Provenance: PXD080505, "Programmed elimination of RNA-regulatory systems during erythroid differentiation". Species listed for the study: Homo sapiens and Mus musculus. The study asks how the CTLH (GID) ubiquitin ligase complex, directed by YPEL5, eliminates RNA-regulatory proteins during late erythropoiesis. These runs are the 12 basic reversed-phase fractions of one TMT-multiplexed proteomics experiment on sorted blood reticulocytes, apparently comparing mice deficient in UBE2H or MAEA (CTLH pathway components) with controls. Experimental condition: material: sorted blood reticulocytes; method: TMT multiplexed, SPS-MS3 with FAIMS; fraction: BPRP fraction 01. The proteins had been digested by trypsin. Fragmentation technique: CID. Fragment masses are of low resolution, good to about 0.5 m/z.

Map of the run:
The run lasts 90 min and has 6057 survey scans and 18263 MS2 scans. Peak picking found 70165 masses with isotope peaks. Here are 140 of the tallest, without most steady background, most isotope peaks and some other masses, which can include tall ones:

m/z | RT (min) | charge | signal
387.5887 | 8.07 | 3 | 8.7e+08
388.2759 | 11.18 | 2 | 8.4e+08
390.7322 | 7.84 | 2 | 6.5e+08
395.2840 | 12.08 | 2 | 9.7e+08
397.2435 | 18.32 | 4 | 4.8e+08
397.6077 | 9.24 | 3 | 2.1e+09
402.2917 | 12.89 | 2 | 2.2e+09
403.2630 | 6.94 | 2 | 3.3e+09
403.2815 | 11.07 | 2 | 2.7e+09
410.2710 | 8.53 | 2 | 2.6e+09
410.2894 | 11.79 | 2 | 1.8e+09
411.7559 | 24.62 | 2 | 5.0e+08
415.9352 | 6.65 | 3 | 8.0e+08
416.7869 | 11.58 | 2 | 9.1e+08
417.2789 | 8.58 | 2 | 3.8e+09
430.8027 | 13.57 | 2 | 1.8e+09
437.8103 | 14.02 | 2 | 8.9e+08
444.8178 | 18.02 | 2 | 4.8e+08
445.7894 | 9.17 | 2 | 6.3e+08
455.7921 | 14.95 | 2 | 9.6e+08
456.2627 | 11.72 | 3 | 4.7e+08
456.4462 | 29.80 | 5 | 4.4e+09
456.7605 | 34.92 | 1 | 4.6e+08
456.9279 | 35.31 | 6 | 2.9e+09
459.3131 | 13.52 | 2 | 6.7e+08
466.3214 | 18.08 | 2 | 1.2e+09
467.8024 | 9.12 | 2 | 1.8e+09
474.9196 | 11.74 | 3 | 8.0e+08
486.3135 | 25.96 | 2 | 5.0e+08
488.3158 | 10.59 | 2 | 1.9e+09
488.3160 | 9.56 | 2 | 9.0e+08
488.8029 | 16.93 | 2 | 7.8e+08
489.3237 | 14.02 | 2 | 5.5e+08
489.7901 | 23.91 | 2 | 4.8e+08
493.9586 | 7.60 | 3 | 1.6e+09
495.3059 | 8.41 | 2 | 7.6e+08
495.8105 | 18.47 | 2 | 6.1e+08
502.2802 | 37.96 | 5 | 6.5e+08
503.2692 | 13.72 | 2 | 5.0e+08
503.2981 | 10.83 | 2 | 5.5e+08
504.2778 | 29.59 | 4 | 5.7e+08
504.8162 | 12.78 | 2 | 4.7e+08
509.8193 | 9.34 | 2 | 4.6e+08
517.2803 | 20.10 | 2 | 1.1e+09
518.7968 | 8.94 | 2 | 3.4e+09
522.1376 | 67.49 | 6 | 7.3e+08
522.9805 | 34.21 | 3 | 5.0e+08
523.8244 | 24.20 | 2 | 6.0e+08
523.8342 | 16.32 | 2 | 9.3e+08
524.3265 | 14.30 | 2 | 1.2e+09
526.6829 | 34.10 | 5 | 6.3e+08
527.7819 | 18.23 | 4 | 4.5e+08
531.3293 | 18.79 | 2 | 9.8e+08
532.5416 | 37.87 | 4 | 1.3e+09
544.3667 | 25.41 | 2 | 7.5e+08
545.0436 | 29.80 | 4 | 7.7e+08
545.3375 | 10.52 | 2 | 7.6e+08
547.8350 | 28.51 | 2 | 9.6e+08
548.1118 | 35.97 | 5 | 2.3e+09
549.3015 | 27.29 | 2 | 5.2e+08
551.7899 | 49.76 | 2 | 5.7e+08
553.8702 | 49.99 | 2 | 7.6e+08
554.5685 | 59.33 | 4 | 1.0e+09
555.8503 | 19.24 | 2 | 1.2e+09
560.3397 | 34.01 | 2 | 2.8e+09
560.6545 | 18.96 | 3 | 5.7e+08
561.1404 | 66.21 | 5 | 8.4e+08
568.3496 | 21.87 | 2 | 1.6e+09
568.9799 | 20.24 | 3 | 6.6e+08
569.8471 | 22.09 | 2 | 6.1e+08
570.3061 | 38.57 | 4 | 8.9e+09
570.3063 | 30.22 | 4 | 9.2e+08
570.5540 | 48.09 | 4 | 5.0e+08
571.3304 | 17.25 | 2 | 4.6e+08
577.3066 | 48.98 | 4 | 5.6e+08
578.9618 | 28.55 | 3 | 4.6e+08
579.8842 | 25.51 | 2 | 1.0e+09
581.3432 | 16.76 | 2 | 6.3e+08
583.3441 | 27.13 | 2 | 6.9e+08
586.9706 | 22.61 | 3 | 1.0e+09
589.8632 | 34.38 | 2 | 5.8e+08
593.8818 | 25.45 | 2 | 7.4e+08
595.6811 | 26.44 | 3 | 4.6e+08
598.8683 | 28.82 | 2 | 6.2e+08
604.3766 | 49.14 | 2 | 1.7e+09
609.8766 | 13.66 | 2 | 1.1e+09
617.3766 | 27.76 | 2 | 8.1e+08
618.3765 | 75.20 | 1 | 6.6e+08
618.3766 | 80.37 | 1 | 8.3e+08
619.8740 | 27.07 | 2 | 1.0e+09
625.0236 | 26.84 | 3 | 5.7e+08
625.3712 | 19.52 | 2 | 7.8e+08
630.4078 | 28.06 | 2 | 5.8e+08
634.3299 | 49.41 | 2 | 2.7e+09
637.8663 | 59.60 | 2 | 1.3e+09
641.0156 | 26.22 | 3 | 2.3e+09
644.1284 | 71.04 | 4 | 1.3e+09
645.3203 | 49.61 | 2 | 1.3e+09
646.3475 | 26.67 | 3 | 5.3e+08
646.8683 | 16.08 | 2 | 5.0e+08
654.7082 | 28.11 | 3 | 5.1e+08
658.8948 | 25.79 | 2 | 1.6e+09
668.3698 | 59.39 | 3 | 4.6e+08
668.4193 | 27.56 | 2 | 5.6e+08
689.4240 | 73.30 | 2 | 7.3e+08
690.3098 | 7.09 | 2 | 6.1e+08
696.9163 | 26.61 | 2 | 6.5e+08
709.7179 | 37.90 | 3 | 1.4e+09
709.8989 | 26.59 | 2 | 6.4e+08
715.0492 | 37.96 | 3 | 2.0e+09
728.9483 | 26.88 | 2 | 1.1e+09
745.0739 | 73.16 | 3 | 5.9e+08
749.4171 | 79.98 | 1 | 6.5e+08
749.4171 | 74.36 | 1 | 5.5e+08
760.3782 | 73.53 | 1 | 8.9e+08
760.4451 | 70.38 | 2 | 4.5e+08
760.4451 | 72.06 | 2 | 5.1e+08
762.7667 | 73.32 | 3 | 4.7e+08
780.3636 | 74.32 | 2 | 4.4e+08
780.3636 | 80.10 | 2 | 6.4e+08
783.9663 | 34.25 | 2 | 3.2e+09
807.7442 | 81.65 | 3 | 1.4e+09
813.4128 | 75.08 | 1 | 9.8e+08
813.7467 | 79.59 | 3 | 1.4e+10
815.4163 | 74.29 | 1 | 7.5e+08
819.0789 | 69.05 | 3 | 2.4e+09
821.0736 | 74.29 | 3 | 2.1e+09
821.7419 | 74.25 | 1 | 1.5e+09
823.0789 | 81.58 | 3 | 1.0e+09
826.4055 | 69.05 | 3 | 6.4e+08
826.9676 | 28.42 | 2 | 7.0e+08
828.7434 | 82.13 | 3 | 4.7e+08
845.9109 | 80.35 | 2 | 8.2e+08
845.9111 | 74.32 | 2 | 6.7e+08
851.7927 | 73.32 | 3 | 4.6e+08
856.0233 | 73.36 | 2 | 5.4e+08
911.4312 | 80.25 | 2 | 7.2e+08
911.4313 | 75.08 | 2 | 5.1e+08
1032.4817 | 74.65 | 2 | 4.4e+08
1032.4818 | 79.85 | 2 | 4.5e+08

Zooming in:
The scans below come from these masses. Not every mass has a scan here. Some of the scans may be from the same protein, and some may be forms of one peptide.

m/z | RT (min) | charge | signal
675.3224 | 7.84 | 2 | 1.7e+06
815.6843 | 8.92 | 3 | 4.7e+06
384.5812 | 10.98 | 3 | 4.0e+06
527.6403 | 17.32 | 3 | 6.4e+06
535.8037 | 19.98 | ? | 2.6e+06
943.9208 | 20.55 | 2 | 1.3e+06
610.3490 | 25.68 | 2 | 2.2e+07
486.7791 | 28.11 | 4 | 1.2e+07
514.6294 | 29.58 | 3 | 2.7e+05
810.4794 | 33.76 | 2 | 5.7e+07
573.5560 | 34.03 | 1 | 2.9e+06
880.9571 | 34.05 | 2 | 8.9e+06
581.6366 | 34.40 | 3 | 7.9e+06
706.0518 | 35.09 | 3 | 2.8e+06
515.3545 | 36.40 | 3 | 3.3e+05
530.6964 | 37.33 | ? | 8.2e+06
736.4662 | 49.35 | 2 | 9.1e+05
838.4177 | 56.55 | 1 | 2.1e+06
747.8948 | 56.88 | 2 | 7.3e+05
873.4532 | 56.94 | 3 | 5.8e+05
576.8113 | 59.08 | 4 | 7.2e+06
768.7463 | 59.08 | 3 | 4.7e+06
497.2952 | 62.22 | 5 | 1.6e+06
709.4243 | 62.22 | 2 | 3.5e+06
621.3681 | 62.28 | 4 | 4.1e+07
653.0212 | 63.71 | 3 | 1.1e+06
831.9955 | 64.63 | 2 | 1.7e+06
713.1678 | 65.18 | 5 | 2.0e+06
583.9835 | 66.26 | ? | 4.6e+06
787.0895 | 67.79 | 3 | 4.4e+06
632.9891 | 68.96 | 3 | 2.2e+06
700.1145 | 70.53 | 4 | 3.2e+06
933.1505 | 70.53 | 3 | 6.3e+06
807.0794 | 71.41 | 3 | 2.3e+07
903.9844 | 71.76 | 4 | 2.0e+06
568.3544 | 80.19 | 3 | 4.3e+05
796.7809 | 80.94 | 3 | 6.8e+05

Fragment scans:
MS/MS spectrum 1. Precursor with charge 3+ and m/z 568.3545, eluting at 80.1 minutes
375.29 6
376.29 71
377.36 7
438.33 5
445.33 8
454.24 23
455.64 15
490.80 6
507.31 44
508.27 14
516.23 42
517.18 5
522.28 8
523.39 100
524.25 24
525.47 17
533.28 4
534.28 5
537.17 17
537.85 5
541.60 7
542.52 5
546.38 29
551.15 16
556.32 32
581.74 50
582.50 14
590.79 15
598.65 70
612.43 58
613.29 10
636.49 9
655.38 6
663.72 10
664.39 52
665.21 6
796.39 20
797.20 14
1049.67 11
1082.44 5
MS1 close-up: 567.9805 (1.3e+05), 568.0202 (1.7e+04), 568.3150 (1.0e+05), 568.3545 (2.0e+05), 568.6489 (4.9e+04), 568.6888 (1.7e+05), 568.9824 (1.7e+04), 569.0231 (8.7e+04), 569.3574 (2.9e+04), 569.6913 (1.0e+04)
Ions assigned: 523.39 y2; 376.29 y1; 612.43 b4; 664.39 b11²⁺; 546.38 y8²⁺; 524.25 y2 M+1; 454.24 y6²⁺; 796.39 b6; 590.79 b10²⁺; 1049.67 b9-H2O; 613.29 b4 M+1; 636.49 y3; 445.33 y6-H2O²⁺; 377.36 y1 M+1; 490.80 b8²⁺; 655.38 b11-H2O²⁺; 438.33 b7-H2O²⁺; 534.28 b9²⁺
Best match: (+229.16)-IVGIPSPSSLFK(+229.16) 0.90
From: FRY like transcription coactivator (Fryl, F8VQ05)

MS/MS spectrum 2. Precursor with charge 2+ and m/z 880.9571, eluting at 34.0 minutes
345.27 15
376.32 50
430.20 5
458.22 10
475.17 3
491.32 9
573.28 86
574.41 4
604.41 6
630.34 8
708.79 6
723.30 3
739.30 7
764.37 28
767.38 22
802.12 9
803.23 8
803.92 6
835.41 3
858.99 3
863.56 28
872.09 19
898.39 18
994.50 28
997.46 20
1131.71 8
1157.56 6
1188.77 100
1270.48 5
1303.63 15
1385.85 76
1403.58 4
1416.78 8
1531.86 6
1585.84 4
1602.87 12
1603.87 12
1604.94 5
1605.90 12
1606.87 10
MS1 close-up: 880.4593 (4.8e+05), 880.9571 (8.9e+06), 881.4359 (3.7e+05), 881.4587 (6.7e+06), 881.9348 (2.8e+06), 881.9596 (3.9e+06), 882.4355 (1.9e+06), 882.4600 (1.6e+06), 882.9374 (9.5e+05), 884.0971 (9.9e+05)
Ions assigned: 1188.77 y8; 573.28 b3; 1385.85 b10; 376.32 y1; 994.50 y6; 863.56 y5; 764.37 y4; 767.38 b5; 997.46 b7; 872.09 p-H2O²⁺; 898.39 b6; 345.27 b1; 1303.63 y9; 458.22 b2; 491.32 y2; 630.34 b4; 1416.78 y10; 1131.71 y7; 739.30 a5; 604.41 y3; 708.79 y10²⁺; 1157.56 b8; 430.20 a2; 1270.48 b9; 574.41 b3 M+1
Best match: (+229.16)-DIDGHMVC(+57.02)LDK(+229.16) 0.99
From: Phospholipid hydroperoxide glutathione peroxidase GPX4 (Gpx4, O70325)

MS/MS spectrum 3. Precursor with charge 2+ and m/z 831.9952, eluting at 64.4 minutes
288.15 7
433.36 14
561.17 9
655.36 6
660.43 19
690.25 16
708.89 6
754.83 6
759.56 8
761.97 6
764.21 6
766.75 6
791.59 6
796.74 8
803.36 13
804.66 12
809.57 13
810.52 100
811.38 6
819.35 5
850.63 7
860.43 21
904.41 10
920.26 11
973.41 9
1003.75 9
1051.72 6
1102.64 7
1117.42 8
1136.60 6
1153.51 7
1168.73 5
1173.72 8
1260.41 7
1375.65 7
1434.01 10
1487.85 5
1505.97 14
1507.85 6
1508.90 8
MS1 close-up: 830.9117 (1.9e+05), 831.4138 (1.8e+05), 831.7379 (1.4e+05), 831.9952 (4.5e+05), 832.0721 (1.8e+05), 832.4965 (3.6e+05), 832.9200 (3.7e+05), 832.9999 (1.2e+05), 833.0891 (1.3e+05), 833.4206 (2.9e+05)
Ions assigned: 860.43 y6; 660.43 y4; 690.25 b4; 433.36 y2; 803.36 b5; 904.41 b6; 973.41 y7; 561.17 b3; 1003.75 b7; 1173.72 y9; 759.56 y5; 1117.42 b8; 1102.64 y8
Best match: (+229.16)-PYAEITVNLGK(+229.16) 0.99
From: Protein SLFN14 (Slfn14, V9GXG1)

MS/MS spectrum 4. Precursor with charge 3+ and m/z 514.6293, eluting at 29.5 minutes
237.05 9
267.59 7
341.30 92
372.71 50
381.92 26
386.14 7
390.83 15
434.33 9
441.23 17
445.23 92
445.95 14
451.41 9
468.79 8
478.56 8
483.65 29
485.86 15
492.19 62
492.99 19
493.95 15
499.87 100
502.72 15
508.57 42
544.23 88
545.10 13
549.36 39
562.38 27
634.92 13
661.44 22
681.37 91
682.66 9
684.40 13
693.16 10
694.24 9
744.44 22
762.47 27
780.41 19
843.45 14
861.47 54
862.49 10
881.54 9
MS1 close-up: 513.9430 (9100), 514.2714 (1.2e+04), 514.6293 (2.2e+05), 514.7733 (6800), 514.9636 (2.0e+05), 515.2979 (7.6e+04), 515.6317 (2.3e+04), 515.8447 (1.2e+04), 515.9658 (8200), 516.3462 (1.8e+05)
Ions assigned: 499.87 b7²⁺; 445.23 y4; 341.30 y6²⁺; 681.37 y6; 544.23 y5; 861.47 b6; 508.57 p-H2O³⁺; 549.36 b8²⁺; 562.38 b3; 762.47 b5; 661.44 b4; 744.44 b5-H2O; 780.41 y7; 441.23 y8²⁺; 390.83 y7²⁺; 843.45 b6-H2O; 684.40 b11²⁺; 545.10 y5 M+1; 634.92 b10²⁺; 862.49 b6 M+1; 881.54 y8; 434.33 b2
Best match: (+229.16)-GFQVTVHVGNVR 0.99
From: GTP-binding protein 2 (Gtpbp2, Q3UJK4)

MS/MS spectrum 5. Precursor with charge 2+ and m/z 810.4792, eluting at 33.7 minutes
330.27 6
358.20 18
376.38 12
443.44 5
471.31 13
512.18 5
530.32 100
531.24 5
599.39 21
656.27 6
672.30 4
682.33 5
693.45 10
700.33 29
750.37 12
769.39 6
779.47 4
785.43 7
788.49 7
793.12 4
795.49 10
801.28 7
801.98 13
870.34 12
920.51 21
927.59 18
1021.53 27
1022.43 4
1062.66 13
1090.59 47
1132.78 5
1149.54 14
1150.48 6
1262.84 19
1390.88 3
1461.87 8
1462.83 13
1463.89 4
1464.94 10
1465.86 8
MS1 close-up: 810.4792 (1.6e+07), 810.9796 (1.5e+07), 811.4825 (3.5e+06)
Ions assigned: 530.32 y3; 1090.59 b8; 700.33 b4; 1021.53 y8; 920.51 y7; 599.39 b3; 1262.84 y10; 927.59 b7; 358.20 b1; 1149.54 y9; 1062.66 a8; 471.31 b2; 750.37 y5; 376.38 y1; 795.49 b5-H2O; 693.45 y4; 785.43 a5; 330.27 a1; 1150.48 y9 M+1; 512.18 y3-H2O; 443.44 a2; 531.24 y3 M+1; 682.33 b4-H2O; 1022.43 y8 M+1; 672.30 a4
Best match: (+229.16)-QLQTLGGYPGK(+229.16) 0.99
From: Protein SLFN14 (Slfn14, V9GXG1)

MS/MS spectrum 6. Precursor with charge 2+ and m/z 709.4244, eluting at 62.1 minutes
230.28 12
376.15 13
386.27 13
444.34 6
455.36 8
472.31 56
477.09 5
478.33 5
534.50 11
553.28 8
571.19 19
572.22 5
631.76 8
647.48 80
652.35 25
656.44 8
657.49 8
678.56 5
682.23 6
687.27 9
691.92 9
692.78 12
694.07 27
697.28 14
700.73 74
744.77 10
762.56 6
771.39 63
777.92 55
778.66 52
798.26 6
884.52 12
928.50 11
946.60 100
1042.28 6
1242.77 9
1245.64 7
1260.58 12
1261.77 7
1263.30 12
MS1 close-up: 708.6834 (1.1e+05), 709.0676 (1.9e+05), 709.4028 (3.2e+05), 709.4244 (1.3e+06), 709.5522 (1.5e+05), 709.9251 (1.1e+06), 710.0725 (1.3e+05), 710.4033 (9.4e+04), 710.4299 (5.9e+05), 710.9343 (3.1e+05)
Ions assigned: 946.60 y7; 647.48 y4; 700.73 p-H2O²⁺; 771.39 b5; 472.31 b2; 652.35 y8²⁺; 386.27 b5²⁺; 376.15 y1; 884.52 b6; 534.50 y3; 928.50 y7-H2O; 656.44 b4; 455.36 b2-NH3; 762.56 y5; 444.34 a2
Best match: NK(+229.16)PSDLGTK(+229.16) 0.99
From: Stress-induced-phosphoprotein 1 (Stip1, Q60864)

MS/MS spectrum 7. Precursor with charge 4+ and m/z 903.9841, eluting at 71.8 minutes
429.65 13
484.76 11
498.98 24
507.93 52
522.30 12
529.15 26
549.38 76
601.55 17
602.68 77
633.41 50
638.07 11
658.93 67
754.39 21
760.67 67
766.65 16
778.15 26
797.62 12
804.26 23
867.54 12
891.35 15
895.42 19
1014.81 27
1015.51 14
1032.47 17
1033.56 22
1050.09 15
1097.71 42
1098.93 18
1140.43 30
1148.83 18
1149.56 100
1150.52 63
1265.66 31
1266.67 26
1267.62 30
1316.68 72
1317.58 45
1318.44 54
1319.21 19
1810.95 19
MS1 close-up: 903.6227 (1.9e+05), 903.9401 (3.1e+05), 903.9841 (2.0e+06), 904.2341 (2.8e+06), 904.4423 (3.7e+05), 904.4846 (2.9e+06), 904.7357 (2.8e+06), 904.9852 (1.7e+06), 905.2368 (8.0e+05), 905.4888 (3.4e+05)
Ions assigned: 1149.56 y24²⁺; 549.38 y11²⁺; 1316.68 b10; 658.93 b10²⁺; 633.41 y13²⁺; 1317.58 b10 M+1; 1097.71 y11; 1265.66 y13; 1266.67 y13 M+1; 429.65 b6²⁺
Best match: (+229.16)-VSSQQVSEELPPVTVPAPATTPAPTPAPASMAVR 0.60
From: SH3 domain-binding protein 1 (Sh3bp1, P55194), if the peptide is right

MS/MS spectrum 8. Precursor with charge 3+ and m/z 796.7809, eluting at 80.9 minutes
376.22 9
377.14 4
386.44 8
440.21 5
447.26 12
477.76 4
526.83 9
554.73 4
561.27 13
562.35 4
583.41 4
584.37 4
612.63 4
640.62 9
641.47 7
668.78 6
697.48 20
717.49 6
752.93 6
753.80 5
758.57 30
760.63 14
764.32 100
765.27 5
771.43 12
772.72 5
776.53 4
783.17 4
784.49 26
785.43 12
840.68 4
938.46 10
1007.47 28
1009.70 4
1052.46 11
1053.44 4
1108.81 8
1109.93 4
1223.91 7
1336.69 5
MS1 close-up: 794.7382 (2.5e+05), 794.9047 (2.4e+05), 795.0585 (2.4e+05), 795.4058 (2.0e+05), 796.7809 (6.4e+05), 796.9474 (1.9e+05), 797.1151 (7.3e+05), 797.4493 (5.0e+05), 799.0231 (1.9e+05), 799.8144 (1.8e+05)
Ions assigned: 764.32 p-H3PO4³⁺; 1007.47 b16²⁺; 784.49 b5; 697.48 b4; 760.63 b12-H3PO4²⁺; 561.27 y3; 771.43 y5; 785.43 b5 M+1; 447.26 y2; 1052.46 y7; 938.46 y6; 376.22 y1; 640.62 y9²⁺; 526.83 y7²⁺; 386.44 y5²⁺; 1108.81 b8; 668.78 b10²⁺; 1336.69 b10; 562.35 y3 M+1; 554.73 b8²⁺; 583.41 y8²⁺; 1009.70 b7; 584.37 b3; 477.76 y7-H3PO4²⁺; 1053.44 y7 M+1; 1109.93 b8 M+1
Best match: (+229.16)-LQLLSPQVDINS(+79.97)PINAK(+229.16) 0.99
From: FRY like transcription coactivator (Fryl, F8VQ05)

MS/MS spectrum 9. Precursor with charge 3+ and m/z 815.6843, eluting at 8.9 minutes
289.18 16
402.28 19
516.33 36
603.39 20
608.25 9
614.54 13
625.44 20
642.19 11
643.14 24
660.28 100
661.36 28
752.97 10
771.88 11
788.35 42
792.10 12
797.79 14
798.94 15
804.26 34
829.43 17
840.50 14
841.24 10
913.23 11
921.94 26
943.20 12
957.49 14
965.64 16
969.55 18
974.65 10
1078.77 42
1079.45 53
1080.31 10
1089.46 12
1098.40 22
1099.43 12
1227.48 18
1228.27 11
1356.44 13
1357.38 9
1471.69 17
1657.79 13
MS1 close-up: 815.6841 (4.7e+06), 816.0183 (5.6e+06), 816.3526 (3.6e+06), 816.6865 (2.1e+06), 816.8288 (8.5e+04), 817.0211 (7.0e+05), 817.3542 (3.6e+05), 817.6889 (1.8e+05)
Ions assigned: 660.28 y6; 1078.77 b20²⁺; 788.35 y7; 516.33 y4; 661.36 y6 M+1; 921.94 b17²⁺; 1098.40 b10; 625.44 b6; 603.39 y5; 402.28 y3; 969.55 b9; 1227.48 b11; 829.43 b15²⁺; 1471.69 b13; 289.18 y2; 965.64 b18²⁺; 957.49 y9-NH3; 840.50 b8; 1356.44 b12; 1657.79 b15; 614.54 b11²⁺; 1099.43 b10 M+1; 1089.46 y10; 974.65 y9; 608.25 b6-NH3; 1357.38 b12 M+1
Best match: NGPLNESQEEEEDGEQGSNLNR 0.99
From: Serine/threonine-protein kinase TAO3 (Taok3, Q8BYC6)

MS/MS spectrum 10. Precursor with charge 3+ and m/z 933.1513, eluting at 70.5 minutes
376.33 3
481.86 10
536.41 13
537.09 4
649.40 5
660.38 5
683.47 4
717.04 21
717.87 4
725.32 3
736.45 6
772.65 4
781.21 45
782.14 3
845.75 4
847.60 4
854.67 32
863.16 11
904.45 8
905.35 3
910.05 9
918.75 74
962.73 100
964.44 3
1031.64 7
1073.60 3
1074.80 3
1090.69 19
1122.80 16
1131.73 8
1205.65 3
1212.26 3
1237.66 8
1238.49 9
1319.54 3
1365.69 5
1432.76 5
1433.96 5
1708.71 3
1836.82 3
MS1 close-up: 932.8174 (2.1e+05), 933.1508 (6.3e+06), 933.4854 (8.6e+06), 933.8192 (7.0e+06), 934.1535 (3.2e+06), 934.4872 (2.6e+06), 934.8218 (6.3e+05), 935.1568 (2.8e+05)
Ions assigned: 962.73 y6; 918.75 b13²⁺; 781.21 b11²⁺; 854.67 b12²⁺; 717.04 b10²⁺; 1090.69 y7; 1122.80 b17-H2O²⁺; 536.41 y2; 481.86 y6²⁺; 1237.66 y8; 1131.73 b17²⁺; 1031.64 b15²⁺; 736.45 y4; 1365.69 y9; 660.38 b9²⁺; 649.40 y3; 1432.76 b10; 683.47 y9²⁺; 1073.60 y7-NH3; 376.33 y1; 1205.65 b8; 1319.54 b9
Best match: (+229.16)-HFFSVTQENLQFQPESLC(+57.02)K(+229.16) 0.99
From: Protein SLFN14 (Slfn14, V9GXG1)

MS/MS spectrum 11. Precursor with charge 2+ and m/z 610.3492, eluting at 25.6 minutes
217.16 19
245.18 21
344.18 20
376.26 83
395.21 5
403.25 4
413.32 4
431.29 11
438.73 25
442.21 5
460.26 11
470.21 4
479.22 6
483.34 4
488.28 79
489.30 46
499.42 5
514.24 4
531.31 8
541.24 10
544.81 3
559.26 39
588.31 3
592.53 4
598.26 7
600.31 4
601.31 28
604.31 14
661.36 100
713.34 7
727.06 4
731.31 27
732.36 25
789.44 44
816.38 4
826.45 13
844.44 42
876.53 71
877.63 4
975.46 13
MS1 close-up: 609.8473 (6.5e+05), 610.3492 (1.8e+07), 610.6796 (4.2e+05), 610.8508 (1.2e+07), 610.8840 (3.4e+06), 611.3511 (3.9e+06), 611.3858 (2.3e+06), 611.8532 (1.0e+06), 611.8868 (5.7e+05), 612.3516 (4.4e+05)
Ions assigned: 661.36 y4; 376.26 y1; 488.28 b5 or y8²⁺; 876.53 y7; 789.44 y6; 844.44 b9; 559.26 b6; 601.31 p-H2O²⁺; 731.31 b8; 438.73 y7²⁺; 245.18 b2; 344.18 b3; 217.16 a2; 604.31 y3; 975.46 y8; 826.45 b9-H2O; 431.29 b4; 460.26 a5; 541.24 b6-H2O; 531.31 a6; 598.26 b7-H2O; 713.34 b8-H2O; 479.22 y8-H2O²⁺; 395.21 y6²⁺; 413.32 b4-H2O; 470.21 b5-H2O; 877.63 y7 M+1; 403.25 a4; 816.38 a9; 544.81 y9²⁺; 588.31 a7
Best match: MLVSGAGDIK(+229.16) 0.99
From: T-complex protein 1 subunit zeta (Cct6a, P80317) (or a close relative)

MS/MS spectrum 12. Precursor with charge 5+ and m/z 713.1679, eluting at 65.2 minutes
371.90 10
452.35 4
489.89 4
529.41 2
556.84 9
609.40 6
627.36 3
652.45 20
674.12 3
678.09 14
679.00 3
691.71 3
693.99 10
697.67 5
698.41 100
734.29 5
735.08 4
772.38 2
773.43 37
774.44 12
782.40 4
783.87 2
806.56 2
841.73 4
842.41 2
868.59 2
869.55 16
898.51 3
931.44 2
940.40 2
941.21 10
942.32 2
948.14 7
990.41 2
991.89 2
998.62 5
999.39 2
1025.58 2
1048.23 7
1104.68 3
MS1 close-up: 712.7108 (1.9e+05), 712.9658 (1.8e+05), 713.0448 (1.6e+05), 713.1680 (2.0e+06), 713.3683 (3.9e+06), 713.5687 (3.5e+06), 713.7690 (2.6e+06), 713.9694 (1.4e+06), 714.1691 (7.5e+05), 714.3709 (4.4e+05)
Ions assigned: no ion series assigned
Best match: no reliable match

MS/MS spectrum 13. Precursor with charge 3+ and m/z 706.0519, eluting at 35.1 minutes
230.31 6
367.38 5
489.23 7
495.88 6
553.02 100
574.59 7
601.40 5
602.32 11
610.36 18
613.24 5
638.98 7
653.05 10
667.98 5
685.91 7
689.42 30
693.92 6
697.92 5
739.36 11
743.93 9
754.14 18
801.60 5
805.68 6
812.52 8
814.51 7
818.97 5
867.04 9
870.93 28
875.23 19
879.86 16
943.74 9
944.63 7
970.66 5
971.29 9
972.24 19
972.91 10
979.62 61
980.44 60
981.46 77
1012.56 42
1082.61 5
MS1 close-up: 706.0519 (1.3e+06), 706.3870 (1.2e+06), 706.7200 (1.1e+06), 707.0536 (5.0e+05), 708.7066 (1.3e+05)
Ions assigned: no ion series assigned
Best match: not identified

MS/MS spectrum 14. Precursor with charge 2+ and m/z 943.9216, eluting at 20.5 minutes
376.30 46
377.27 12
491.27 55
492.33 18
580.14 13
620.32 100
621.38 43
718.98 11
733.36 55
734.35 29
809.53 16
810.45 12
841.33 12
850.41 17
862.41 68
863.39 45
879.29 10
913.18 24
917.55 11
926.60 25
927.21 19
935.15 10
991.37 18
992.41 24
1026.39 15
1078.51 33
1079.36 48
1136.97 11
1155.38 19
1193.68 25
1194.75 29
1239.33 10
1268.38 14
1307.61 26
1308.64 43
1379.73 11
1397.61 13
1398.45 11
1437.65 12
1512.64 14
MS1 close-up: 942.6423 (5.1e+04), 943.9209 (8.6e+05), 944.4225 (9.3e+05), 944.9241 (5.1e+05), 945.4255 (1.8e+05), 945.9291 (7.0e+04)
Ions assigned: 620.32 y3; 862.41 y5; 491.27 y2; 733.36 y4; 376.30 y1; 863.39 y5 M+1; 621.38 y3 M+1; 1078.51 y7; 734.35 y4 M+1; 1307.61 y9; 1193.68 y8; 991.37 y6; 492.33 y2 M+1; 580.14 b5; 377.27 y1 M+1; 718.98 y10²⁺; 935.15 p-H2O²⁺; 879.29 b8-NH3
Best match: TSFDENDSEELEDK(+229.16) 0.99
From: Eukaryotic translation initiation factor 5B (Eif5b, Q05D44)

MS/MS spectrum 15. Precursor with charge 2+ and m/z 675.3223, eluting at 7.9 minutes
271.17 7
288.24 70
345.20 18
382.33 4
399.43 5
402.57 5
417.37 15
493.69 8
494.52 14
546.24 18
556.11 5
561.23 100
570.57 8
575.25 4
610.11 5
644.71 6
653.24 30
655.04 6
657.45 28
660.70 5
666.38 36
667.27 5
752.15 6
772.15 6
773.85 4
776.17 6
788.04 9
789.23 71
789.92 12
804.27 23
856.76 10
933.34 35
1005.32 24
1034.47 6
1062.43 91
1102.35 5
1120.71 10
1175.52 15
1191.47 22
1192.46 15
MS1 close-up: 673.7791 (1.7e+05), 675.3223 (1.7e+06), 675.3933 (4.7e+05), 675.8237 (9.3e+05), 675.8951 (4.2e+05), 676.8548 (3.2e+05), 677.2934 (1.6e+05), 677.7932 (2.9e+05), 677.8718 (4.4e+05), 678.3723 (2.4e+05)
Ions assigned: 561.23 b3; 1062.43 b7; 789.23 y6; 288.24 y2; 666.38 p-H2O²⁺; 933.34 b6; 1005.32 y8; 804.27 b5; 345.20 b1; 546.24 y4; 1175.52 b8; 417.37 y3; 271.17 y2-NH3; 1034.47 a7
Best match: (+229.16)-DTDNEEEIR 0.99
From: Calmodulin-like protein 3 (CALML3, P27482, Homo sapiens)

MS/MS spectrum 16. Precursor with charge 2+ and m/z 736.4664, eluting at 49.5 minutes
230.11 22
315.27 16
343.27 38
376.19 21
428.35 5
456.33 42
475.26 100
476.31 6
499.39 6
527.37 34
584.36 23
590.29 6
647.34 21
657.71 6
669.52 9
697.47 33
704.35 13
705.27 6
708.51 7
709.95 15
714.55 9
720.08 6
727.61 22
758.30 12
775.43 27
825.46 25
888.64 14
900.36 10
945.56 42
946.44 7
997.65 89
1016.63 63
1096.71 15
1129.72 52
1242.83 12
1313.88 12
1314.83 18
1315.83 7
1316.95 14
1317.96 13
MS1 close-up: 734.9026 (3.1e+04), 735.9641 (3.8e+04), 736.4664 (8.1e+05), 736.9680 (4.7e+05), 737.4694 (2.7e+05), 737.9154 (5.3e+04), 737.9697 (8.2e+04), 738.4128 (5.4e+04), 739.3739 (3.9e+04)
Ions assigned: 475.26 y2; 997.65 b8; 1016.63 y8; 1129.72 y9; 456.33 b2; 945.56 y7; 343.27 b1; 527.37 b3; 697.47 b5; 775.43 y5; 825.46 b6; 584.36 b4; 727.61 p-H2O²⁺; 647.34 y4; 376.19 y1; 315.27 a1; 1096.71 b9; 888.64 y6; 669.52 a5; 946.44 y7 M+1; 590.29 y3; 499.39 a3; 476.31 y2 M+1; 428.35 a2
Best match: (+229.16)-IIAGIQGDVK(+229.16) 0.99
From: 2-5A-dependent ribonuclease (Rnasel, Q05921)

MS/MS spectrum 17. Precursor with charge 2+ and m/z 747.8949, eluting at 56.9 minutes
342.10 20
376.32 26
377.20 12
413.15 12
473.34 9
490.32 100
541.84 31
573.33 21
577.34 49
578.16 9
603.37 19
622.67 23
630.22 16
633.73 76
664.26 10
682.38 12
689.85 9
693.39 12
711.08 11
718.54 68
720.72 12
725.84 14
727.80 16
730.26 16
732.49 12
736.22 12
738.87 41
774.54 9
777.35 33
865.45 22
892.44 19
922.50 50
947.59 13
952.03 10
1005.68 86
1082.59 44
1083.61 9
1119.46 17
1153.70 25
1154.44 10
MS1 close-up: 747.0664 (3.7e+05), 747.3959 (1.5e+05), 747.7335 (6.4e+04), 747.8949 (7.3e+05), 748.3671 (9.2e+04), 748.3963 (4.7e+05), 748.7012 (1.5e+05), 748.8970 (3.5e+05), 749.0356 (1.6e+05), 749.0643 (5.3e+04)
Ions assigned: 490.32 y2; 1005.68 b9; 633.73 y9²⁺; 718.54 y4; 922.50 y6; 577.34 y8²⁺; 1082.59 y7; 738.87 p-H2O²⁺; 777.35 b7; 541.84 y7²⁺; 376.32 y1; 1153.70 y8; 865.45 y5; 573.33 b5; 342.10 b3; 892.44 b8; 603.37 y3; 1119.46 b10; 630.22 b6; 413.15 b4; 473.34 y2-NH3; 1083.61 y7 M+1
Best match: DIIAC(+57.02)GFDINK(+229.16) 0.99
From: Tryptophan--tRNA ligase, cytoplasmic (Wars1, P32921)

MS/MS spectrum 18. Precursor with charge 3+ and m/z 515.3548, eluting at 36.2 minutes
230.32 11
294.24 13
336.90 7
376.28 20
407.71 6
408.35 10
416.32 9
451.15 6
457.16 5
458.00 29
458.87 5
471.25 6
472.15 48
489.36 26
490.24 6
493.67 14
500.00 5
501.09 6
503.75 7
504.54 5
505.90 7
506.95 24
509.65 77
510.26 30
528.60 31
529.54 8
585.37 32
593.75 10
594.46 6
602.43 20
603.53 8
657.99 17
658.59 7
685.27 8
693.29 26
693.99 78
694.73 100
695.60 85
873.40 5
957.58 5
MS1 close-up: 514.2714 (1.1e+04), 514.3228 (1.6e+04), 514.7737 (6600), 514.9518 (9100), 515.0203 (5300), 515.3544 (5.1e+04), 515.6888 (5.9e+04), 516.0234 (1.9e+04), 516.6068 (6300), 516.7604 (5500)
Ions assigned: 509.65 p-H2O³⁺; 472.15 b4²⁺; 585.37 b6²⁺; 528.60 b5²⁺; 489.36 y2; 602.43 y3; 376.28 y1; 294.24 b1²⁺; 603.53 y3 M+1; 490.24 y2 M+1; 407.71 b3²⁺; 957.58 y6
Best match: (+229.16)-K(+229.16)LNQLLK(+229.16) 0.35; (+229.16)-K(+229.16)LNQILK(+229.16) 0.35; (+229.16)-K(+229.16)NLQLLK(+229.16) 0.20
From: Condensin-2 complex subunit G2 (Ncapg2, Q6DFV1) (or a close relative), if the peptide is right

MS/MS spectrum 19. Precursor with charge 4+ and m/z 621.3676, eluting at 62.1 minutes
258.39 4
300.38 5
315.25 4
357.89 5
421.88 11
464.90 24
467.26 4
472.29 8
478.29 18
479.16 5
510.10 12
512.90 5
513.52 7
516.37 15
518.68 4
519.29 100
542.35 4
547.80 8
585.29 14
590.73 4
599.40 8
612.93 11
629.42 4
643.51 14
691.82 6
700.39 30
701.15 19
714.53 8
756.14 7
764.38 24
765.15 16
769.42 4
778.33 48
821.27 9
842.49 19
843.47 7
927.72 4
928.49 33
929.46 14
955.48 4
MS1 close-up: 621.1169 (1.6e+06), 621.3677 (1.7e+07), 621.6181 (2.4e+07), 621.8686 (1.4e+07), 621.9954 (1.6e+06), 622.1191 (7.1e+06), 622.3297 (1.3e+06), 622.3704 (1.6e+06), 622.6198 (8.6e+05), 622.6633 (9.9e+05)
Ions assigned: 778.33 b9²⁺; 928.49 y7; 700.39 y9²⁺; 764.38 y10²⁺; 464.90 y7²⁺; 842.49 b5; 478.29 b6²⁺; 516.37 y3; 643.51 y8²⁺; 585.29 b3; 929.46 y7 M+1; 510.10 y10³⁺; 421.88 b5²⁺; 821.27 y11²⁺; 714.53 b4; 472.29 b2; 547.80 y11³⁺; 599.40 b8²⁺; 843.47 b5 M+1; 629.42 y4; 955.48 b6; 315.25 y4²⁺
Best match: (+229.16)-ELIEQLQNK(+229.16)PSDLGT(-18.01)K(+229.16) 0.85
From: Stress-induced-phosphoprotein 1 (Stip1, Q60864)

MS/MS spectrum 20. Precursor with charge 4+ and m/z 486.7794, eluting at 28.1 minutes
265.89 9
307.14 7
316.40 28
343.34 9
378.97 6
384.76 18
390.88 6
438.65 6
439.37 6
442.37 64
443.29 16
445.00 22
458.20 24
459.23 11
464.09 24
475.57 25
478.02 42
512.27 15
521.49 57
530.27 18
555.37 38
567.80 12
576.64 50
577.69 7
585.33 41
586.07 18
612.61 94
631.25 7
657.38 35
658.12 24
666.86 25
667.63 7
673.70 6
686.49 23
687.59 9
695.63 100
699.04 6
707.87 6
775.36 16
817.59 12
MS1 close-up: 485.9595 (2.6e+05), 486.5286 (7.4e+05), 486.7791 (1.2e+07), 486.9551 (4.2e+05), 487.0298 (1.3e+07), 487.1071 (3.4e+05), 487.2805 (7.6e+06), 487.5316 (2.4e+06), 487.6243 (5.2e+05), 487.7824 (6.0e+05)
Ions assigned: 695.63 y11²⁺; 612.61 b4; 442.37 b2; 521.49 y8²⁺; 478.02 y7²⁺; 585.33 y9²⁺; 555.37 b3; 657.38 b10²⁺; 316.40 y4²⁺; 666.86 y10²⁺; 464.09 y11³⁺; 686.49 y11-H2O²⁺; 445.00 y10³⁺; 530.27 y3; 443.29 b2 M+1; 775.36 b5; 512.27 y3-H2O or y8-H2O²⁺; 817.59 y6; 265.89 y3²⁺; 343.34 b1; 631.25 y4; 699.04 b11-H2O²⁺; 707.87 b11²⁺; 390.88 y9³⁺
Best match: (+229.16)-IVIGYQSHADTAT(-18.01)K(+229.16) 0.85
From: Eukaryotic translation initiation factor 4E (Eif4e, P63073)

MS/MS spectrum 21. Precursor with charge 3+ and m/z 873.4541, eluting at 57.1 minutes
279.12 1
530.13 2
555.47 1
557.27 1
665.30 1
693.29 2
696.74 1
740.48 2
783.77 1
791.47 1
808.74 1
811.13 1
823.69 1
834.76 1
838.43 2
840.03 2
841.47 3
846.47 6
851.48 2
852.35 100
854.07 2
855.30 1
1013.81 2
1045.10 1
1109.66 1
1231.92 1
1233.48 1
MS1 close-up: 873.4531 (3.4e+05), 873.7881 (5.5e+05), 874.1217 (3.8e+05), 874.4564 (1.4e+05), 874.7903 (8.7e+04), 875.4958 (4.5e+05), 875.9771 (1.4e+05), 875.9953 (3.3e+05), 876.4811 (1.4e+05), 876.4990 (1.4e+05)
Ions assigned: no ion series assigned
Best match: (+229.16)-GNEYM(+15.99)VLSSPSVPVLQDERPR 0.90
From: E3 ubiquitin-protein ligase TRIM58 (Trim58, Q5NCC9)

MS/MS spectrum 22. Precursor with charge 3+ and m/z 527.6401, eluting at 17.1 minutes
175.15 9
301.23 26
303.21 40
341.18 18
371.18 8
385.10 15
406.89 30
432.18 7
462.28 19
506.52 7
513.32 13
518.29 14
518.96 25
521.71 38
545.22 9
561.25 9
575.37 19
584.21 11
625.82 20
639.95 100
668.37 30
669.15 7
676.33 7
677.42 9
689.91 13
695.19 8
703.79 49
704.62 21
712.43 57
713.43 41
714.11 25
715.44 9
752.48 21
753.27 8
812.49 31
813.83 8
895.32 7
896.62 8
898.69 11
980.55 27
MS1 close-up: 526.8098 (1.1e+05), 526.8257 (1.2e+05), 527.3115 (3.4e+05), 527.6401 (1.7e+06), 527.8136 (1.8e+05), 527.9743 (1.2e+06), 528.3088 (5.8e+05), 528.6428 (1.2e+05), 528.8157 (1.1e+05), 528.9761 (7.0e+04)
Ions assigned: 639.95 b10²⁺; 703.79 b12²⁺; 303.21 y3; 521.71 p-H2O³⁺; 812.49 y8; 668.37 b11²⁺; 406.89 y8²⁺; 980.55 y10; 301.23 b3²⁺; 518.96 b8²⁺; 752.48 b5-NH3; 575.37 b9²⁺; 462.28 b7²⁺; 715.44 y7; 545.22 y5; 175.15 y1; 695.19 b12-H2O²⁺; 432.18 y4
Best match: (+229.16)-SQRPAPGLLEGAR 0.99
From: E3 ubiquitin-protein ligase TRIM58 (Trim58, Q5NCC9)

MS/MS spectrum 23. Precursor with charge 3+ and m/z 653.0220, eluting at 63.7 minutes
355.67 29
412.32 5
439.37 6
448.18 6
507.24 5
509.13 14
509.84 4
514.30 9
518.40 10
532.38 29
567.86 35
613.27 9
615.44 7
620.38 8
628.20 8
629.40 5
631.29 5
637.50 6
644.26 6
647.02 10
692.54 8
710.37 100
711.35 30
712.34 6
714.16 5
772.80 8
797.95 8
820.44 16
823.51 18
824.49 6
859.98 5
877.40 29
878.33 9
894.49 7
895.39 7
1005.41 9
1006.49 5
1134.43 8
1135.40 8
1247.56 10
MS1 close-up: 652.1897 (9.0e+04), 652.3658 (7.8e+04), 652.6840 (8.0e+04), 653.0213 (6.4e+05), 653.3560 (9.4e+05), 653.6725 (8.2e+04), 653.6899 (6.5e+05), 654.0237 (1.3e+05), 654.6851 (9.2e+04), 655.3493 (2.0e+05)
Ions assigned: 710.37 y6; 567.86 b8²⁺; 711.35 y6 M+1; 877.40 b6; 532.38 b7²⁺; 355.67 y6²⁺; 823.51 y7; 820.44 b5; 1247.56 b9; 647.02 p-H2O³⁺; 613.27 y5; 514.30 y4; 878.33 b6 M+1; 772.80 b12²⁺; 620.38 b3; 1134.43 b8; 615.44 b9-H2O²⁺; 894.49 y8; 824.49 y7 M+1; 412.32 y7²⁺; 507.24 b2
Best match: (+229.16)-NYLAEGWALPVTHTR 0.99
From: Trafficking protein particle complex subunit 10 (Trappc10, Q3TLI0)

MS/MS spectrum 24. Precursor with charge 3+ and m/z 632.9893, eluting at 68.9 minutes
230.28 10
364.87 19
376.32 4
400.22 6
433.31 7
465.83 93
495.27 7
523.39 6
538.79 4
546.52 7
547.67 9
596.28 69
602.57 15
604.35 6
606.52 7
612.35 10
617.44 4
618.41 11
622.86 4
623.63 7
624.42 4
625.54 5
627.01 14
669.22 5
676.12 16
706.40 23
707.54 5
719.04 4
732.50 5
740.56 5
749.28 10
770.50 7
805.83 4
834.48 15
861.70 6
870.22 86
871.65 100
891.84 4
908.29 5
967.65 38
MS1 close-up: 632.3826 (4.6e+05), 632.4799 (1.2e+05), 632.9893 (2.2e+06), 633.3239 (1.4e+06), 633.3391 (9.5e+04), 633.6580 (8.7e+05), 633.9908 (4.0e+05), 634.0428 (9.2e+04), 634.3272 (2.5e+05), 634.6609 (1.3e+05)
Ions assigned: 596.28 b9²⁺; 706.40 y4; 676.12 y10²⁺ or b10²⁺; 834.48 b6-H2O; 627.01 p-H2O³⁺; 749.28 y11²⁺; 433.31 y2; 495.27 b7²⁺; 546.52 y3; 523.39 y7²⁺; 400.22 b2; 604.35 b4; 707.54 y4 M+1; 538.79 b8²⁺; 805.83 y12²⁺; 376.32 y1
Best match: (+229.16)-GIFGFTDSDC(+57.02)IGK(+229.16) with a sodium ion in place of a proton (+21.982 Da); the site is not settled 0.90
From: Tryptophan--tRNA ligase, cytoplasmic (Wars1, P32921)

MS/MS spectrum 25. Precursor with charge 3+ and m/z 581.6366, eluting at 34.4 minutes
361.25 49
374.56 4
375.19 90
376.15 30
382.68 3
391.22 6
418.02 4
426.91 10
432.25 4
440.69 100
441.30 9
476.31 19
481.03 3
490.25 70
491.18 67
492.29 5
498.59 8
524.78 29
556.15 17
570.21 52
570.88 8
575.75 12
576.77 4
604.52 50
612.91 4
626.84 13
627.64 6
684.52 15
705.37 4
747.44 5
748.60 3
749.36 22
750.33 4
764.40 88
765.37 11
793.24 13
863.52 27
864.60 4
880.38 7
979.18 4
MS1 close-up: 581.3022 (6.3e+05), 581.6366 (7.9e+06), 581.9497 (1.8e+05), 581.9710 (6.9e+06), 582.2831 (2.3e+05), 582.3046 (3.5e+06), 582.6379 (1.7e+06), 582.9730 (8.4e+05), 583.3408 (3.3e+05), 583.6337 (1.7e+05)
Against scan 2, this peptide measures about 18.01 Da lighter. The peaks in common include that scan's y3, y4 and y5. Shifted by that mass: that scan's b5 to 749.36, b6 to 880.38.
Ions assigned: 440.69 b6²⁺; 375.19 b5²⁺; 764.40 y4; 490.25 b7²⁺; 570.21 b8²⁺; 604.52 y3; 863.52 y5; 749.36 b5; 684.52 b10²⁺; 626.84 b9²⁺; 575.75 p-H2O³⁺; 765.37 y4 M+1; 880.38 b6; 747.44 y4-NH3; 750.33 b5 M+1; 864.60 y5 M+1; 382.68 y4²⁺
Best match: (+229.16)-DID(-18.01)GHMVC(+57.02)LDK(+229.16) 0.80; (+229.16)-D(-18.01)IDGHMVC(+57.02)LDK(+229.16) 0.05
The site of the modification is ambiguous.
From: Phospholipid hydroperoxide glutathione peroxidase GPX4 (Gpx4, O70325)

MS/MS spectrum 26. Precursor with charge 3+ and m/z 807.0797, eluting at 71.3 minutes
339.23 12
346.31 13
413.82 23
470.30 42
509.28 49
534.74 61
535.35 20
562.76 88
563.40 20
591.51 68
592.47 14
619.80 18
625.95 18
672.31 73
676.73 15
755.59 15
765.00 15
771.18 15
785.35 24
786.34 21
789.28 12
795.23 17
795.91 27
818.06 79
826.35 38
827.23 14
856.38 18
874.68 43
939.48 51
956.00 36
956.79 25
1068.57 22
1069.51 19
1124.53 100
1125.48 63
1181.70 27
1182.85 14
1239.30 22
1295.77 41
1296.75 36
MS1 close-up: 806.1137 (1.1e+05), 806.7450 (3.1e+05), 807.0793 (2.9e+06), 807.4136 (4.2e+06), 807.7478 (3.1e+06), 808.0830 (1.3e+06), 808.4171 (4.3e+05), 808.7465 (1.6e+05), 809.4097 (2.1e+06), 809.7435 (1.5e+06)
Ions assigned: 1124.53 y10; 562.76 y10²⁺; 818.06 b13²⁺; 672.31 y5; 591.51 b8²⁺; 1125.48 y10 M+1; 534.74 b7²⁺; 939.48 b6; 509.28 y4; 874.68 b14²⁺; 470.30 b6²⁺; 1295.77 b9; 826.35 b5; 956.00 b15²⁺; 1296.75 b9 M+1; 1181.70 b8; 785.35 y6; 413.82 b5²⁺; 1068.57 b7; 619.80 y11²⁺; 856.38 y7; 676.73 y12²⁺; 1182.85 b8 M+1; 827.23 b5 M+1; 346.31 y3
Best match: (+229.16)-FYSQAIELNPGNAIYYGNR 0.99
From: Serine/threonine-protein phosphatase 5 (Ppp5c, Q60676)

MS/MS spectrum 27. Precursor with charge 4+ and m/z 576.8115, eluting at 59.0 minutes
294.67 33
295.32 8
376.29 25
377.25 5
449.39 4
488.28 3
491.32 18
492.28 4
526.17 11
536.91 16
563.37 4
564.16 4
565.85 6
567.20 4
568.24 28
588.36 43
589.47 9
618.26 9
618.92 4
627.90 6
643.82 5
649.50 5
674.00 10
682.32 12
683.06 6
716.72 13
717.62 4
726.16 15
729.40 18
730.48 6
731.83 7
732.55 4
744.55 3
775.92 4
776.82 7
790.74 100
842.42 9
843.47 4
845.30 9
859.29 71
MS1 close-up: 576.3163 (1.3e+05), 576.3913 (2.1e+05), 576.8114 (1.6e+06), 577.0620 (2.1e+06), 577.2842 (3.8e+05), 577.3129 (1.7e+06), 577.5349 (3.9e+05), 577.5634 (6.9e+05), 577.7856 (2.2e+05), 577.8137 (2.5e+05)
Ions assigned: 790.74 b11²⁺; 859.29 b12²⁺; 588.36 y3; 294.67 y3²⁺; 376.29 y1; 491.32 y2; 729.40 b4; 536.91 y7²⁺; 682.32 y9²⁺; 526.17 y11³⁺ or b7-H2O²⁺; 618.26 y8²⁺; 589.47 y3 M+1; 842.42 b5; 731.83 y10²⁺; 730.48 b4 M+1; 377.25 y1 M+1; 843.47 b5 M+1; 492.28 y2 M+1
Best match: (+229.16)-ELQELVQYPVEHPDK(+229.16) with a sodium ion in place of a proton (+21.982 Da) (unlocalised) 0.90
From: Transitional endoplasmic reticulum ATPase (Vcp, Q01853)

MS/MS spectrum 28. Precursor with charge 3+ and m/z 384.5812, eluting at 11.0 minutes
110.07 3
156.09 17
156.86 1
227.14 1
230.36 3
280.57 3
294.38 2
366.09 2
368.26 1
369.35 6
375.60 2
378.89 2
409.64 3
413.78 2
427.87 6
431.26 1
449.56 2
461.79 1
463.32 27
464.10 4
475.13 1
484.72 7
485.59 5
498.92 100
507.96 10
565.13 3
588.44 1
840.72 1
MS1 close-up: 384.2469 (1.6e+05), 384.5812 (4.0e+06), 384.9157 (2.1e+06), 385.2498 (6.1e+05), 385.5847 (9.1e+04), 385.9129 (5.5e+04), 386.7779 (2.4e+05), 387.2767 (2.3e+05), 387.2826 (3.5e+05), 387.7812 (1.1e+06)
Ions assigned: 498.92 b6²⁺; 463.32 b5²⁺; 156.09 y1; 427.87 b4²⁺; 565.13 y6; 110.07 Imm-H; 294.38 b1²⁺; 378.89 p-H2O³⁺
Best match: (+229.16)-K(+229.16)PGLAAH 0.98
From: Mitogen-activated protein kinase kinase kinase kinase 5 (Map4k5, Q8BPM2)

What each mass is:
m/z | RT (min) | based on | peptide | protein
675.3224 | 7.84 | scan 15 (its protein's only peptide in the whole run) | (+229.16)-DTDNEEEIR | CALML3 (rests on one peptide)
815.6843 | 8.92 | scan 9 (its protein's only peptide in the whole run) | NGPLNESQEEEEDGEQGSNLNR | Taok3 (rests on one peptide)
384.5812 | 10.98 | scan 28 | (+229.16)-K(+229.16)PGLAAH | Map4k5
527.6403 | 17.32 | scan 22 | (+229.16)-SQRPAPGLLEGAR | Trim58
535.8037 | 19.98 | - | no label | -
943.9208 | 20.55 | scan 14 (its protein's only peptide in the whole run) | TSFDENDSEELEDK(+229.16) | Eif5b (rests on one peptide)
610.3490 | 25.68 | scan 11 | MLVSGAGDIK(+229.16) | Cct6a (or a close relative)
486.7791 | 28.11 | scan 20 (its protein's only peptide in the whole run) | (+229.16)-IVIGYQSHADTAT(-18.01)K(+229.16) | Eif4e (rests on one peptide)
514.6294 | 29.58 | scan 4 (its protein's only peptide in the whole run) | (+229.16)-GFQVTVHVGNVR | Gtpbp2 (rests on one peptide)
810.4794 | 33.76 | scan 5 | (+229.16)-QLQTLGGYPGK(+229.16) | Slfn14
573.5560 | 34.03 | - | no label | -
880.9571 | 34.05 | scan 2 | (+229.16)-DIDGHMVC(+57.02)LDK(+229.16) | Gpx4
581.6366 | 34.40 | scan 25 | (+229.16)-DID(-18.01)GHMVC(+57.02)LDK(+229.16) (site uncertain) | Gpx4
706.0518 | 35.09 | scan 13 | no label | -
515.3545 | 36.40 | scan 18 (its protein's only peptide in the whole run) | (+229.16)-K(+229.16)LNQLLK(+229.16) (only a guess) | Ncapg2 (or a close relative), if the peptide is right (rests on one peptide)
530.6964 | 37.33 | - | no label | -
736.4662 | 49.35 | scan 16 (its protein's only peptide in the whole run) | (+229.16)-IIAGIQGDVK(+229.16) | Rnasel (rests on one peptide)
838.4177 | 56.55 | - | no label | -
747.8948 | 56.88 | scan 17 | DIIAC(+57.02)GFDINK(+229.16) | Wars1
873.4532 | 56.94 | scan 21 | (+229.16)-GNEYM(+15.99)VLSSPSVPVLQDERPR | Trim58
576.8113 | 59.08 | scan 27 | (+229.16)-ELQELVQYPVEHPDK(+229.16) with a sodium ion in place of a proton (+21.982 Da); the site is not settled | Vcp
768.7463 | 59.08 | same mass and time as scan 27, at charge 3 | (+229.16)-ELQELVQYPVEHPDK(+229.16) with a sodium ion in place of a proton (+21.982 Da) (unlocalised) | Vcp
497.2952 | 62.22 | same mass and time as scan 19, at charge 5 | (+229.16)-ELIEQLQNK(+229.16)PSDLGT(-18.01)K(+229.16) | Stip1
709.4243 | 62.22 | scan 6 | NK(+229.16)PSDLGTK(+229.16) | Stip1
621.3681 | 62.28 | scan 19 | (+229.16)-ELIEQLQNK(+229.16)PSDLGT(-18.01)K(+229.16) | Stip1
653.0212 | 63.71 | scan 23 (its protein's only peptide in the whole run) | (+229.16)-NYLAEGWALPVTHTR | Trappc10 (rests on one peptide)
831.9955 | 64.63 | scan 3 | (+229.16)-PYAEITVNLGK(+229.16) | Slfn14
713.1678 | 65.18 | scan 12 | no label | -
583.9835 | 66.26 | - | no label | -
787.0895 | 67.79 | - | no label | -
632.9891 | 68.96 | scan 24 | (+229.16)-GIFGFTDSDC(+57.02)IGK(+229.16) and a sodium ion in place of a proton (+21.982 Da), position not fixed by the fragments | Wars1
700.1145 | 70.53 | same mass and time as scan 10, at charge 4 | (+229.16)-HFFSVTQENLQFQPESLC(+57.02)K(+229.16) | Slfn14
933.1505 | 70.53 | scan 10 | (+229.16)-HFFSVTQENLQFQPESLC(+57.02)K(+229.16) | Slfn14
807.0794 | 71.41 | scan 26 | (+229.16)-FYSQAIELNPGNAIYYGNR | Ppp5c
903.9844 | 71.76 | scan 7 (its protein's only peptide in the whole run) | (+229.16)-VSSQQVSEELPPVTVPAPATTPAPTPAPASMAVR (uncertain) | Sh3bp1, if the peptide is right (rests on one peptide)
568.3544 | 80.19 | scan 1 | (+229.16)-IVGIPSPSSLFK(+229.16) | Fryl
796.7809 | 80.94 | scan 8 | (+229.16)-LQLLSPQVDINS(+79.97)PINAK(+229.16) | Fryl

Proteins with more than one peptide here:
- Scans 1 and 8: 2 peptides of FRY like transcription coactivator (Fryl, F8VQ05). These scans cover residues 833-849 and 909-920 of its 3007 residues.
- Scans 3, 5 and 10: 3 peptides of Protein SLFN14 (Slfn14, V9GXG1). These scans cover residues 2-12, 384-402 and 486-496 of its 899 residues.
- Scans 6 and 19: 2 peptides of Stress-induced-phosphoprotein 1 (Stip1, Q60864). These scans cover residues 154-169 of its 543 residues.
- Scans 17 and 24: 2 peptides of Tryptophan--tRNA ligase, cytoplasmic (Wars1, P32921). These scans cover residues 225-235 and 269-281 of its 481 residues.
- Scans 21 and 22: 2 peptides of E3 ubiquitin-protein ligase TRIM58 (Trim58, Q5NCC9). These scans cover residues 239-251 and 388-408 of its 485 residues.